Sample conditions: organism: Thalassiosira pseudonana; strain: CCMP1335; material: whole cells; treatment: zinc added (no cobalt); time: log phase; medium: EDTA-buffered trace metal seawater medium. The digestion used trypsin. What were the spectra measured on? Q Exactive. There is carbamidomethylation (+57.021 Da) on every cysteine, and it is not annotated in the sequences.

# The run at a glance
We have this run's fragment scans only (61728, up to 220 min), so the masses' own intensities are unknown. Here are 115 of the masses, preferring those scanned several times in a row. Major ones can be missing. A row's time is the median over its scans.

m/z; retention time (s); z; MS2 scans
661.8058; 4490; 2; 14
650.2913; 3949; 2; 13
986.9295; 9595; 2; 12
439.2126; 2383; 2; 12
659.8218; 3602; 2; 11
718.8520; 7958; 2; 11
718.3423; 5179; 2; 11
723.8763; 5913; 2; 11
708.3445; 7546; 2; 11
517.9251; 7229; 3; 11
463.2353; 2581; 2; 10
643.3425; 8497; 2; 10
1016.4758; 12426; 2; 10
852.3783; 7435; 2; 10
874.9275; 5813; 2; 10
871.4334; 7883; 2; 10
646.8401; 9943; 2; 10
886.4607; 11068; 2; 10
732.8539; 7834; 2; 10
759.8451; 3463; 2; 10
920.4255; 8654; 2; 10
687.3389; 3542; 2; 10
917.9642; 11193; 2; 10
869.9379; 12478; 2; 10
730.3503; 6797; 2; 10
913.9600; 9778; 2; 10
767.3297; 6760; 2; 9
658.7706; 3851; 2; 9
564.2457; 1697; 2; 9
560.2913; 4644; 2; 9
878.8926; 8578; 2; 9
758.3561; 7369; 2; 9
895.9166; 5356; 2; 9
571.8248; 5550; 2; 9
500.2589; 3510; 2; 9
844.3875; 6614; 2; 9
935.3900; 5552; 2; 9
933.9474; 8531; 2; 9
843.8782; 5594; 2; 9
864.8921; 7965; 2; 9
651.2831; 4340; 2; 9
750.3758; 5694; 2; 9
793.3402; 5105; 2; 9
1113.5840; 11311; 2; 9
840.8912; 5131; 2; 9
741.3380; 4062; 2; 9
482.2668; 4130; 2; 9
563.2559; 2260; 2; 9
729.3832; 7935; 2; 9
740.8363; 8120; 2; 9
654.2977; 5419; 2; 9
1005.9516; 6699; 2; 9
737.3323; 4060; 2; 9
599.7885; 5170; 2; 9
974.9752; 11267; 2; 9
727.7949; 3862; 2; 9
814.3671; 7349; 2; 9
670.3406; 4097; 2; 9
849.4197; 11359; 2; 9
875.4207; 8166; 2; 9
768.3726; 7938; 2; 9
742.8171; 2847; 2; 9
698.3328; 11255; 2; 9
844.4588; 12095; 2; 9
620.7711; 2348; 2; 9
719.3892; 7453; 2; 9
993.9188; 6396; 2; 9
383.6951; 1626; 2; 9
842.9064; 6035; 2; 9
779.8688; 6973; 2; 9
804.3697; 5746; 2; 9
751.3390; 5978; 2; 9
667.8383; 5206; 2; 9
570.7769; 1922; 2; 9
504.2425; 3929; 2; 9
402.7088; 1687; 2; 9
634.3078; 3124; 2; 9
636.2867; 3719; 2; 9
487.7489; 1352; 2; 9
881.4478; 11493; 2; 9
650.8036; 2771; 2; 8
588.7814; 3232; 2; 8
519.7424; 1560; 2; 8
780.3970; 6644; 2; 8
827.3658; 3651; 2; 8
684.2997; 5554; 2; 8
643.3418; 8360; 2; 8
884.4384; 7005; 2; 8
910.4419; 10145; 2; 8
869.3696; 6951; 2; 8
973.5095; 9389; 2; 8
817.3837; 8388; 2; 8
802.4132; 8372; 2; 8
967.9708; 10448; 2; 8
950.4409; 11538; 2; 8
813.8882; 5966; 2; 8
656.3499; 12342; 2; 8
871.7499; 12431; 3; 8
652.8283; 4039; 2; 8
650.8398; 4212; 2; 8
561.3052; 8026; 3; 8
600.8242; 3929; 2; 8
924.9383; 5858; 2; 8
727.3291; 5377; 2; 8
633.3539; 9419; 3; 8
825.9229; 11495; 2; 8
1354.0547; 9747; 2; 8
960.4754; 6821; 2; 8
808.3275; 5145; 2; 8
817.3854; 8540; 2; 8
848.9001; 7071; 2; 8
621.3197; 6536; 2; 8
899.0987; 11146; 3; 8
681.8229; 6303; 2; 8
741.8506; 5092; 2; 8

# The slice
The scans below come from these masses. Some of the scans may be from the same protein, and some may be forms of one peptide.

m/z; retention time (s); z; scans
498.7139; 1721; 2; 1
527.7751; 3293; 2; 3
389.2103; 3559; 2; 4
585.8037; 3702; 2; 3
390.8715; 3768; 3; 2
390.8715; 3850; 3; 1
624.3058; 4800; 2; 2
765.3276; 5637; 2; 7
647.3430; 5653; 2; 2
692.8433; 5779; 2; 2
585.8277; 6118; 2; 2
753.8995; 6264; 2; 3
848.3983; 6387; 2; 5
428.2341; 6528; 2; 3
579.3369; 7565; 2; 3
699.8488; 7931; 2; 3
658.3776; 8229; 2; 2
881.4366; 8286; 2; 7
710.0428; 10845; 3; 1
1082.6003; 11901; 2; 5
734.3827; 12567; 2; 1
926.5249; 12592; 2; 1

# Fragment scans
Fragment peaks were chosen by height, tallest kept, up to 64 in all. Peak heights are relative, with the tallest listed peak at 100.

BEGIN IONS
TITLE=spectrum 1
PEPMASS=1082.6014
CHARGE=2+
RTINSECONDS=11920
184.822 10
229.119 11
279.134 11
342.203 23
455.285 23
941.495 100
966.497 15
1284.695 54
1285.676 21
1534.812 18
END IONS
Peak identities: y9 = 941.495 | y12 +PFV = 1284.695 | b2 +DI = 229.119 | b3 +I = 342.203 | b4 +L = 455.285
Call: DIILAPGSIPFVPPGVTVDEK 0.90
Protein: Dihydrolipoyl dehydrogenase (DLDH2, B8LC90, Thalassiosira pseudonana)

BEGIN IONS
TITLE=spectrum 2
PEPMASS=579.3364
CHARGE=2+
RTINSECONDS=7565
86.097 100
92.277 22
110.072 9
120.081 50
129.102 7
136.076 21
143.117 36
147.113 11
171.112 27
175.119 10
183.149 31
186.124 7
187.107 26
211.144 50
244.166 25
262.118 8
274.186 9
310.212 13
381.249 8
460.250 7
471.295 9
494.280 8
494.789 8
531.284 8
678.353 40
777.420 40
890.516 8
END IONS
Peak identities: y1 +R = 175.119 | y2 +V = 274.186 | y4 +GE = 460.250 | y5 +A = 531.284 | y6 +F = 678.353 | y7 +V = 777.420 | y8 +L = 890.516 | y9^2+ +P = 494.280 | b2 +VA = 171.112 | b4 +PL = 381.249 | a2 = 143.117 | int PL-CO = 183.149 | int PL = 211.144 | int PLV = 310.212 | imm(L/I) = 86.097 | imm(F) = 120.081
Call: VAPLVFAGEVR 0.99
Protein: Phospho-2-dehydro-3-deoxyheptonate aldolase (THAPSDRAFT_2790, B8BVC7, Thalassiosira pseudonana)

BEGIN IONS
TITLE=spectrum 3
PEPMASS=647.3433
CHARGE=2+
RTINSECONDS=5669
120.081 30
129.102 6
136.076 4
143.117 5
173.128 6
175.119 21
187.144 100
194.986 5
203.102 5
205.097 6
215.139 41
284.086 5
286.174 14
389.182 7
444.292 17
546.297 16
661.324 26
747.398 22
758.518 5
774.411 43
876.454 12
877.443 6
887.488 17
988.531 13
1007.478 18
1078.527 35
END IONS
Peak identities: y1 +R = 175.119 | y5 = 546.297 | y6 +D = 661.324 | y7 +I = 774.411 | y8 +I = 887.488 | y9 +T = 988.531 | b2 +FG = 205.097 | b4-H2O = 389.182 | imm(F) = 120.081
Call: FGTTIIDTQAAR 0.99
Protein: DNA-binding protein (THAPSDRAFT_34044, B8C3X0, Thalassiosira pseudonana)
Probably mixed in: TIAMESTDGLVR (2+, m/z 646.83): b2 = 215.139 | b3 = 286.174 | y4 = 444.292 | y7 = 747.398 | y9 = 1007.478

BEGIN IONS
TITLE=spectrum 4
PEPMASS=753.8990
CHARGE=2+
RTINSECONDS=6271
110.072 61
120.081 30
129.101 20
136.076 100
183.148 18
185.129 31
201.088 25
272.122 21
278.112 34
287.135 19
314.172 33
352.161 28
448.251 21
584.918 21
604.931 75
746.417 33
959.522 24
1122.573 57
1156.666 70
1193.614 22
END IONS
Peak identities: y4 = 448.251 | y7 +NAI = 746.417 | y9 +NV = 959.522 | y10 +Y = 1122.573 | y11 +A = 1193.614 | b2 +IA = 185.129 | b3 +E = 314.172 | int AE = 201.088 | int AEA = 272.122 | int YN = 278.112 | imm(Y) = 136.076
Call: IAEAYNVNAISSVR 0.90
Protein: DNA-binding protein (THAPSDRAFT_34044, B8C3X0, Thalassiosira pseudonana)

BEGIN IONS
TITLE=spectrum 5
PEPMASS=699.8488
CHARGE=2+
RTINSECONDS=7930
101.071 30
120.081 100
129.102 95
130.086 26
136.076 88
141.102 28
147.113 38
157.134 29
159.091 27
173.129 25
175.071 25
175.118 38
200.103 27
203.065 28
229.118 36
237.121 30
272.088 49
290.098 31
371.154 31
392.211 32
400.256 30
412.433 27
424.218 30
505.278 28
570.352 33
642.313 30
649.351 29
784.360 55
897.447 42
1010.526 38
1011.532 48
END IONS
Peak identities: y1 +K = 147.113 | y4 +GGY = 424.218 | y7 +SCI = 784.360 | y8 +L = 897.447 | y9 +L = 1010.526 | b2 +SD = 203.065 | b3 +S = 290.098 | y1-H2O = 129.102 | y1-NH3 = 130.086 | b3-H2O = 272.088 | b4-H2O = 371.154 | a2 = 175.071 | imm(Y) = 136.076 | y9 13C = 1011.532
Call: SDSVLLSCIGGYK 0.99
Protein: 3-isopropylmalate dehydrogenase (THAPSDRAFT_268875, B8C2I2, Thalassiosira pseudonana)

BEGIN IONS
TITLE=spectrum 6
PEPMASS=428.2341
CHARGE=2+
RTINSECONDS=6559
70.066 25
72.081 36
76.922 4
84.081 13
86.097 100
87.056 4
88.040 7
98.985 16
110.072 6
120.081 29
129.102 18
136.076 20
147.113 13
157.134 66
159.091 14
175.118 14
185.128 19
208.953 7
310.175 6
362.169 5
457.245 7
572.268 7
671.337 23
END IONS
Peak identities: y1 +K = 147.113 | y2 +Y = 310.175 | y3 +F = 457.245 | y4 +D = 572.268 | y5 +V = 671.337 | b2 +AL = 185.128 | y1-H2O = 129.102 | a2 = 157.134 | int VDF = 362.169 | imm(V) = 72.081 | imm(K-NH3) = 84.081 | imm(L/I) = 86.097 | imm(D) = 88.040 | imm(F) = 120.081 | imm(Y) = 136.076
Call: ALVDFYK 0.99
Protein: transketolase (TKT1, B8BQU3, Thalassiosira pseudonana)

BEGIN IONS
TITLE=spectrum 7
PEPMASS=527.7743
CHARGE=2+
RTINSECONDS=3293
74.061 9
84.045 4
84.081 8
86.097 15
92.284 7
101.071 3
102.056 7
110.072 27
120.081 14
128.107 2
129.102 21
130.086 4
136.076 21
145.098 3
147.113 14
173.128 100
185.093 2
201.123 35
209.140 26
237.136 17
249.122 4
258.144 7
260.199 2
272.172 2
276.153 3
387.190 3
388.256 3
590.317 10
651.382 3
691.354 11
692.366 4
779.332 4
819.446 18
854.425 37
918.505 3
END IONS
Peak identities: y1 +K = 147.113 | y2 +L = 260.199 | y4 +GA = 388.256 | y6 +SD = 590.317 | y8 +YT = 854.425 | b2 +TV = 201.123 | y1-H2O = 129.102 | y1-NH3 = 130.086 | a1 = 74.061 | a2 = 173.128 | imm(K-NH3) = 84.081 | imm(L/I) = 86.097 | imm(Y) = 136.076
Call: TVYTSDGALK 0.99
Protein: Dihydrolipoyl dehydrogenase (DLDH2, B8LC90, Thalassiosira pseudonana)

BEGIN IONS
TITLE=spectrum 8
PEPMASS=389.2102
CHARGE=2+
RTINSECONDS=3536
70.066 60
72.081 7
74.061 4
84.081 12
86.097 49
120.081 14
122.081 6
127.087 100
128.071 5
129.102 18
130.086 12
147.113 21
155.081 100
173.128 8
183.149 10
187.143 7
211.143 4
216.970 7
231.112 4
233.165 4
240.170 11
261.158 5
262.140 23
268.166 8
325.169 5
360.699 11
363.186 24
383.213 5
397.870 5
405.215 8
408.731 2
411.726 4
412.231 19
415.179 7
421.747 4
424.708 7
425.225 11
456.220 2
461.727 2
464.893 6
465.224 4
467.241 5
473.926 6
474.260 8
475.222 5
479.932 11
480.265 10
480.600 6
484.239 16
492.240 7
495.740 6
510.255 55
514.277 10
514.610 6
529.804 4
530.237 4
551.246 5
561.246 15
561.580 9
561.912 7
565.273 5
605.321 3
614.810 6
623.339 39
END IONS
Peak identities: -
Call: unidentified

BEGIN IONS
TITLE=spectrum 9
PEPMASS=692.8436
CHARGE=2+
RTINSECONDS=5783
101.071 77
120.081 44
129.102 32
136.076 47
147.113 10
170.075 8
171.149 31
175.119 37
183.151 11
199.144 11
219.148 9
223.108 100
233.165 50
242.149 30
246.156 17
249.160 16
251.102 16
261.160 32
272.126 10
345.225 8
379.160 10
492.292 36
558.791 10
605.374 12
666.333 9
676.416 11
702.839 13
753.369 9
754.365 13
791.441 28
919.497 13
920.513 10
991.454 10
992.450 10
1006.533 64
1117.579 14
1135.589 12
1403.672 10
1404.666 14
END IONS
Peak identities: y1 +R = 175.119 | y2 +A = 246.156 | y3 +V = 345.225 | y4 +F = 492.292 | y5 +I = 605.374 | y6 +A = 676.416 | y7 +D = 791.441 | y8 +Q = 919.497 | y9 +S = 1006.533 | b2 +SY = 251.102 | b3 +Q = 379.160 | y10-H2O^2+ = 558.791 | a2 = 223.108 | int IF-CO = 233.165 | int IF = 261.160 | imm(Q) = 101.071 | imm(F) = 120.081 | imm(Y) = 136.076
Call: SYQSQDAIFVAR 0.99
Protein: RS11, ribosomal protein 11 40S small ribosomal subunit (RS11, B8C1P3, Thalassiosira pseudonana)

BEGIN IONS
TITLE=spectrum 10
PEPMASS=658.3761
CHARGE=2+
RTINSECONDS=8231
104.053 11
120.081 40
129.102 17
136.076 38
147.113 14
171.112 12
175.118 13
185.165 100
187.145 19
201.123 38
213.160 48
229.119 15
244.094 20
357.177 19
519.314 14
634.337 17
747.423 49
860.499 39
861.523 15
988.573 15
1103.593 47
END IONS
Peak identities: y1 +K = 147.113 | y5 = 519.314 | y6 +D = 634.337 | y7 +I = 747.423 | y8 +L = 860.499 | y9 +Q = 988.573 | y10 +D = 1103.593 | b2 +VL = 213.160 | y1-H2O = 129.102 | a2 = 185.165 | int LD-CO = 201.123 | int LD = 229.119 | int DQ = 244.094 | int LDQ = 357.177
Call: VLDQLIDASTLK 0.98
Protein: 3-isopropylmalate dehydrogenase (THAPSDRAFT_268875, B8C2I2, Thalassiosira pseudonana)

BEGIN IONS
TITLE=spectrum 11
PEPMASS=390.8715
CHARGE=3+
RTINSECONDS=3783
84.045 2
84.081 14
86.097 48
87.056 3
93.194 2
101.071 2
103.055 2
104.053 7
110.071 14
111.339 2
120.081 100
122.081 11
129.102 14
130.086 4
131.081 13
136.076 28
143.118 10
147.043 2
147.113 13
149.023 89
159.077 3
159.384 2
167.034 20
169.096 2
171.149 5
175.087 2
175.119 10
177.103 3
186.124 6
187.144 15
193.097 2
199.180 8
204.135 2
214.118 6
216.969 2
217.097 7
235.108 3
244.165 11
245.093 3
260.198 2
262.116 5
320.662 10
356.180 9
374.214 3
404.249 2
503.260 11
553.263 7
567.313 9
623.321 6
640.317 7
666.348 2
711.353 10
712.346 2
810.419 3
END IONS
Peak identities: y1 +R = 175.119 | y3 +AQ = 374.214 | y4 +E = 503.260 | y5 +H = 640.317 | y5^2+ = 320.662 | y6 +A = 711.353 | y6^2+ = 356.180 | y7 +V = 810.419 | b2 +FN = 262.116 | b2-NH3 = 245.093 | imm(E-H2O) = 84.045 | imm(N) = 87.056 | imm(Q) = 101.071 | imm(H) = 110.071 | imm(F) = 120.081
Call: FNVVAHEAQR 0.99
Protein: RS11, ribosomal protein 11 40S small ribosomal subunit (RS11, B8C1P3, Thalassiosira pseudonana)

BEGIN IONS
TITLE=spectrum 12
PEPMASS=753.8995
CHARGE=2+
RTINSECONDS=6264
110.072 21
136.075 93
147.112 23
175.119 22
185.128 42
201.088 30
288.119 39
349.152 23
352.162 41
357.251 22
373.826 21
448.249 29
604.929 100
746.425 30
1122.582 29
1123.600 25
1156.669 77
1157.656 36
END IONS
The same precursor as scan 4 and at about the same time. The peaks in common include scan 4's b2, y4, y7 and y10.
Peak identities: y1 +R = 175.119 | y4 +SSV = 448.249 | y7 +NAI = 746.425 | y10 +YNV = 1122.582 | b2 +IA = 185.128 | int AYN = 349.152 | imm(Y) = 136.075
Call: IAEAYNVNAISSVR 0.90
Protein: DNA-binding protein (THAPSDRAFT_34044, B8C3X0, Thalassiosira pseudonana)

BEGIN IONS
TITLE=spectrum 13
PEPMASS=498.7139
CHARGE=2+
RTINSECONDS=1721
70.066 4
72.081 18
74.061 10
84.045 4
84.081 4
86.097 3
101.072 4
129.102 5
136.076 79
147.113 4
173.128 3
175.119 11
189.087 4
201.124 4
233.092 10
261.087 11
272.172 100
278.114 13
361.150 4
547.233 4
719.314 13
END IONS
Peak identities: y1 +R = 175.119 | y2 +P = 272.172 | y4 +CD = 547.233 | y6 +TA = 719.314 | b2 +YN = 278.114 | b2-NH3 = 261.087 | b3-H2O = 361.150 | imm(P) = 70.066 | imm(T) = 74.061 | imm(Y) = 136.076
Call: YNTACDPR 0.99
Protein: Phospho-2-dehydro-3-deoxyheptonate aldolase (THAPSDRAFT_2790, B8BVC7, Thalassiosira pseudonana)

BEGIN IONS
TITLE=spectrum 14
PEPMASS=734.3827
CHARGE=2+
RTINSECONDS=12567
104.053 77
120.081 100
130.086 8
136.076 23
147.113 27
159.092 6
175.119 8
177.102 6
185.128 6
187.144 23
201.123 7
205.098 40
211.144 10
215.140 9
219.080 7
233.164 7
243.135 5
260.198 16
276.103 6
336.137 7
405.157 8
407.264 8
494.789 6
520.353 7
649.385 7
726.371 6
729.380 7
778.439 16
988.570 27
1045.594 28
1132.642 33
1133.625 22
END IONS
Peak identities: y1 +K = 147.113 | y2 +I = 260.198 | y3 +F = 407.264 | y4 +L = 520.353 | y5 +E = 649.385 | y6 +E = 778.439 | y8 +PL = 988.570 | y8^2+ = 494.789 | y9 +G = 1045.594 | y10 +S = 1132.642 | b2 +FG = 205.098 | b3 +M = 336.137 | y1-NH3 = 130.086 | b4-H2O = 405.157 | a2 = 177.102 | int PL = 211.144 | int LE-CO = 215.140 | int MS = 219.080 | int LE = 243.135 | int GMS = 276.103 | int PLEELF = 729.380 | imm(M) = 104.053 | imm(F) = 120.081
Call: FGMSGPLEELFIK 0.99
Protein: transketolase (TKT1, B8BQU3, Thalassiosira pseudonana)

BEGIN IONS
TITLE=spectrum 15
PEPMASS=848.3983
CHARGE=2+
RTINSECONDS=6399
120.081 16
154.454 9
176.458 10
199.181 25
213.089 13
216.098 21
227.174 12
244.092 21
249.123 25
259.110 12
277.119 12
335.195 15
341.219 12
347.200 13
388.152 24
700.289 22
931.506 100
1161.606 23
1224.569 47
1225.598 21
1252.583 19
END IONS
Peak identities: y3 +STK = 335.195 | y9 = 931.506 | y11 +TE = 1161.606 | b2 +EF = 277.119 | b2-H2O = 259.110 | b3-H2O = 388.152 | a2 = 249.123 | int II-CO = 199.181 | int II = 227.174 | imm(F) = 120.081
Call: EFEETEPSIIDASTK 0.90
Protein: Gfo/Idh/MocA-like oxidoreductase N-terminal domain-containing protein (THAPSDRAFT_24060, B8C8L8, Thalassiosira pseudonana)

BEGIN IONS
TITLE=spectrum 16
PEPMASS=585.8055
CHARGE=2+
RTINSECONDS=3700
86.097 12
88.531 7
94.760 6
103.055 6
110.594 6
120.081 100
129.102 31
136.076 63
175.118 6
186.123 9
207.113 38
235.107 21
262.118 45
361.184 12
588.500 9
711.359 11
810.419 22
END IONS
Same neutral mass as scan 11, at another charge. The peaks in common include that scan's b2, y1 and y7.
Peak identities: y1 +R = 175.118 | y7 = 810.419 | b2 +FN = 262.118 | b3 +V = 361.184 | imm(F) = 120.081
Call: FNVVAHEAQR 0.90
Protein: RS11, ribosomal protein 11 40S small ribosomal subunit (RS11, B8C1P3, Thalassiosira pseudonana)

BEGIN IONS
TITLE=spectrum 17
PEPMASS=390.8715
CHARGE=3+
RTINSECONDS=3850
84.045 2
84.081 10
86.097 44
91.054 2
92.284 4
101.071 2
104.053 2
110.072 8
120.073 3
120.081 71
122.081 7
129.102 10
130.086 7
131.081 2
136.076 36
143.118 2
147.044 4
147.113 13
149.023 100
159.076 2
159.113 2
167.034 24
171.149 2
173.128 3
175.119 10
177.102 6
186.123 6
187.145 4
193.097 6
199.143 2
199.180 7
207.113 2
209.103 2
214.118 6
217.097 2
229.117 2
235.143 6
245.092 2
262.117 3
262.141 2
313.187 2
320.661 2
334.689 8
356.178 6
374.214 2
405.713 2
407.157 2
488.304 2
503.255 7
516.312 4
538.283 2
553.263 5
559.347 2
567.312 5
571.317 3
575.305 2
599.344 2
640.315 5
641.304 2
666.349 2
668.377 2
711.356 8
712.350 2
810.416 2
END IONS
Same precursor as scan 11. Recurring here: that scan's y1, y3, y4, y5, y5^2+, y6, y6^2+ and y7.
Peak identities: y1 +R = 175.119 | y3 +AQ = 374.214 | y4 +E = 503.255 | y5 +H = 640.315 | y5^2+ = 320.661 | y6 +A = 711.356 | y6^2+ = 356.178 | y7 +V = 810.416 | y7^2+ = 405.713 | b2 +FN = 262.117 | b2-NH3 = 245.092 | int NVV = 313.187 | imm(E-H2O) = 84.045 | imm(Q) = 101.071 | imm(H) = 110.072 | imm(F) = 120.081
Call: FNVVAHEAQR 0.99
Protein: RS11, ribosomal protein 11 40S small ribosomal subunit (RS11, B8C1P3, Thalassiosira pseudonana)

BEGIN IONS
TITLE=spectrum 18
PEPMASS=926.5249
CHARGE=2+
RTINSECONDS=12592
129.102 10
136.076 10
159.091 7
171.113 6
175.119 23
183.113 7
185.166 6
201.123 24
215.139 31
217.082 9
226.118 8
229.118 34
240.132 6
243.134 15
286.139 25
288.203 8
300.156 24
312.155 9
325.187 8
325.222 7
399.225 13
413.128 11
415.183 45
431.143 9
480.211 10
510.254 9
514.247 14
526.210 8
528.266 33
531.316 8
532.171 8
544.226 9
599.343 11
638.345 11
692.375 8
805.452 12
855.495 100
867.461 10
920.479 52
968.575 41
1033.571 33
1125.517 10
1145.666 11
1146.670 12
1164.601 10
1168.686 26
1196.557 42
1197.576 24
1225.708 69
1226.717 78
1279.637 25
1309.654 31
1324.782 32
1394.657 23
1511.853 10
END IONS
Peak identities: y5 = 531.316 | y8 +PQV = 855.495 | y9 +L = 968.575 | y11 +SL = 1168.686 | y12 +G = 1225.708 | y13 +V = 1324.782 | b2 +LD = 229.118 | b4 +LG = 399.225 | b5 +E = 528.266 | y1-H2O = 129.102 | b5-H2O = 510.254 | a2 = 201.123 | int DLG = 286.139 | int LGE = 300.156 | int PQV = 325.187 | int DLGE = 415.183 | y12 13C = 1226.717
Call: LDLGEVGSLLPQVAELAK 0.90
Protein: Uncharacterized protein (THAPSDRAFT_22521, B8C1M5, Thalassiosira pseudonana)

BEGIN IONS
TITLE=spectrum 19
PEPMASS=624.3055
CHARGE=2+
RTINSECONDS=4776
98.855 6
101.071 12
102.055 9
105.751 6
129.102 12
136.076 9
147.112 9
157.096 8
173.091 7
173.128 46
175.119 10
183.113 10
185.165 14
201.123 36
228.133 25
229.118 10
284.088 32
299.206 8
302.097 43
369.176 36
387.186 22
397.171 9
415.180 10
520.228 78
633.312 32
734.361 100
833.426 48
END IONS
Peak identities: y1 +R = 175.119 | y4 +GQC = 520.228 | y5 +I = 633.312 | y6 +T = 734.361 | y7 +V = 833.426 | b3 +EGD = 302.097 | b4 +I = 415.180 | b3-H2O = 284.088 | b4-H2O = 397.171 | a1 = 102.055 | a4 = 387.186 | int VT-CO = 173.128 | int VT-H2O = 183.113 | int VT = 201.123 | int DI = 229.118 | imm(Q) = 101.071
Call: EGDIVTIGQCR 0.99
Protein: RS11, ribosomal protein 11 40S small ribosomal subunit (RS11, B8C1P3, Thalassiosira pseudonana)

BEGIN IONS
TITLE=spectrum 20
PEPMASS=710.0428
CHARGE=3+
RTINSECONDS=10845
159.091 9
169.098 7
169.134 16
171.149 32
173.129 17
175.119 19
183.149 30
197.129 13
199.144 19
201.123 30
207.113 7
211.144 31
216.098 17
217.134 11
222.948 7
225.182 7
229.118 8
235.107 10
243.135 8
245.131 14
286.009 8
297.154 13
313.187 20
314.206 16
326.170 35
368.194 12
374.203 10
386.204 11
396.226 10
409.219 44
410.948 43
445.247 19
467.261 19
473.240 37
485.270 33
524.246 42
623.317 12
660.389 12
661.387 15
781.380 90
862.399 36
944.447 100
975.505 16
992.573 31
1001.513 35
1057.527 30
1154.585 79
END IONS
Peak identities: -
Call: none found

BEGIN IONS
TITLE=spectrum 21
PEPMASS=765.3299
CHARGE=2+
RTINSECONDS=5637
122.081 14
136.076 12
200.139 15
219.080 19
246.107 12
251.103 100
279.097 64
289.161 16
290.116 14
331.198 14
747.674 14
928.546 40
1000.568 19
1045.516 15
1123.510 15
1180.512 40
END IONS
Peak identities: y2 +NR = 289.161 | y10 = 1123.510 | y11 +G = 1180.512 | b2 +DY = 279.097 | a2 = 251.103 | imm(Y) = 136.076
Call: DYAGGADSFDEINR 0.90
Protein: Lysine--tRNA ligase (THAPSDRAFT_29232, B8C7D6, Thalassiosira pseudonana)

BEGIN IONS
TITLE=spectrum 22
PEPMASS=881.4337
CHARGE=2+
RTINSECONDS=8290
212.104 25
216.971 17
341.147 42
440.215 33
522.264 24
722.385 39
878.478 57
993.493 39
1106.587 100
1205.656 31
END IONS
Peak identities: y4 = 522.264 | y6 +SL = 722.385 | y8 +GV = 878.478 | y9 +D = 993.493 | y10 +I = 1106.587 | y11 +V = 1205.656 | int PN = 212.104 | int EPN = 341.147 | int PNEV = 440.215
Call: SEPNEVIDGVSLPSYR 0.90
Protein: Phospho-2-dehydro-3-deoxyheptonate aldolase (THAPSDRAFT_2790, B8BVC7, Thalassiosira pseudonana)

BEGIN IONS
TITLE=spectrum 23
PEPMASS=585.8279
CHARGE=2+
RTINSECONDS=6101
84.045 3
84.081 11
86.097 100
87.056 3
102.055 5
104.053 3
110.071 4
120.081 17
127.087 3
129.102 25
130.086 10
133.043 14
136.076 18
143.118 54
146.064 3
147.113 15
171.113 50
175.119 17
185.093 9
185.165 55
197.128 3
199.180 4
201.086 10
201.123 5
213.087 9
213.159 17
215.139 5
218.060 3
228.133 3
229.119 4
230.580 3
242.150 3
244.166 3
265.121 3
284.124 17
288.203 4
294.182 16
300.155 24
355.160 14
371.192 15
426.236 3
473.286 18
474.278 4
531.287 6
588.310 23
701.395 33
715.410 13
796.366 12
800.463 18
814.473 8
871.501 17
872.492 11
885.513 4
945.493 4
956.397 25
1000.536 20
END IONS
Peak identities: y1 +R = 175.119 | y2 +L = 288.203 | y4 +QG = 473.286 | y5 +D = 588.310 | y6 +L = 701.395 | y7 +V = 800.463 | y8 +A = 871.501 | y9 +E = 1000.536 | b2 +AV = 171.113 | b3 +E = 300.155 | b4 +A = 371.192 | a2 = 143.118 | int VL-CO = 185.165 | int EA = 201.086 | int VE-CO = 201.123 | int VL = 213.159 | int VE = 229.119 | imm(E-H2O) = 84.045 | imm(L/I) = 86.097 | imm(E) = 102.055
Call: AVEAVLDQGLR 0.99
Protein: 3-isopropylmalate dehydrogenase (THAPSDRAFT_268875, B8C2I2, Thalassiosira pseudonana)

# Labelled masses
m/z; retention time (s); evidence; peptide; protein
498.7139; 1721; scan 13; YNTACDPR; Phospho-2-dehydro-3-deoxyheptonate aldolase (B8BVC7)
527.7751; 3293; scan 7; TVYTSDGALK; DLDH2
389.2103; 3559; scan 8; not assigned; -
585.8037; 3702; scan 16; FNVVAHEAQR; RS11
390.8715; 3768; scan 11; FNVVAHEAQR; RS11
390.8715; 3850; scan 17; FNVVAHEAQR; RS11
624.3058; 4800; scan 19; EGDIVTIGQCR; RS11
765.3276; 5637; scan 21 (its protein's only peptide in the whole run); DYAGGADSFDEINR; Lysine--tRNA ligase (B8C7D6) (rests on one peptide)
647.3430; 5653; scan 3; FGTTIIDTQAAR; DNA-binding protein (B8C3X0)
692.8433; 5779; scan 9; SYQSQDAIFVAR; RS11
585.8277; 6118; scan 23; AVEAVLDQGLR; 3-isopropylmalate dehydrogenase (B8C2I2)
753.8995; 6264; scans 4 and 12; IAEAYNVNAISSVR; DNA-binding protein (B8C3X0)
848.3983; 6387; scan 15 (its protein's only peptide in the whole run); EFEETEPSIIDASTK; Gfo/Idh/MocA-like oxidoreductase N-terminal domain-containing protein (B8C8L8) (rests on one peptide)
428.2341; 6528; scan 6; ALVDFYK; TKT1
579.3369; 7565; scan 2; VAPLVFAGEVR; Phospho-2-dehydro-3-deoxyheptonate aldolase (B8BVC7)
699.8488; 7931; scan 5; SDSVLLSCIGGYK; 3-isopropylmalate dehydrogenase (B8C2I2)
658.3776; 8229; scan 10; VLDQLIDASTLK; 3-isopropylmalate dehydrogenase (B8C2I2)
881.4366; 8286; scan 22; SEPNEVIDGVSLPSYR; Phospho-2-dehydro-3-deoxyheptonate aldolase (B8BVC7)
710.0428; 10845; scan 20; not assigned; -
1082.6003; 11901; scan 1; DIILAPGSIPFVPPGVTVDEK; DLDH2
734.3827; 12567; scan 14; FGMSGPLEELFIK; TKT1
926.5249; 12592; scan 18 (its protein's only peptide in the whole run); LDLGEVGSLLPQVAELAK; Uncharacterized protein (B8C1M5) (rests on one peptide)

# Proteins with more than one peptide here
- Scans 1 and 7: 2 peptides of Dihydrolipoyl dehydrogenase (DLDH2, B8LC90, Thalassiosira pseudonana). These scans cover residues 180-210 of its 498 residues.
- Scans 2, 13 and 22: 3 peptides of Phospho-2-dehydro-3-deoxyheptonate aldolase (THAPSDRAFT_2790, B8BVC7, Thalassiosira pseudonana). These scans cover residues 53-63, 134-149 and 436-443 of its 484 residues.
- Scans 3, 4 and 12: 2 peptides of DNA-binding protein (THAPSDRAFT_34044, B8C3X0, Thalassiosira pseudonana). These scans cover residues 44-55 and 170-183 of its 336 residues.
- Scans 5, 10 and 23: 3 peptides of 3-isopropylmalate dehydrogenase (THAPSDRAFT_268875, B8C2I2, Thalassiosira pseudonana). These scans cover residues 115-127, 159-170 and 371-381 of its 414 residues.
- Scans 6 and 14: 2 peptides of transketolase (TKT1, B8BQU3, Thalassiosira pseudonana). These scans cover residues 664-676 and 690-696 of its 719 residues.
- Scans 9, 11, 16, 17 and 19: 3 peptides of RS11, ribosomal protein 11 40S small ribosomal subunit (RS11, B8C1P3, Thalassiosira pseudonana). These scans cover residues 17-28, 127-137 and 145-154 of its 165 residues.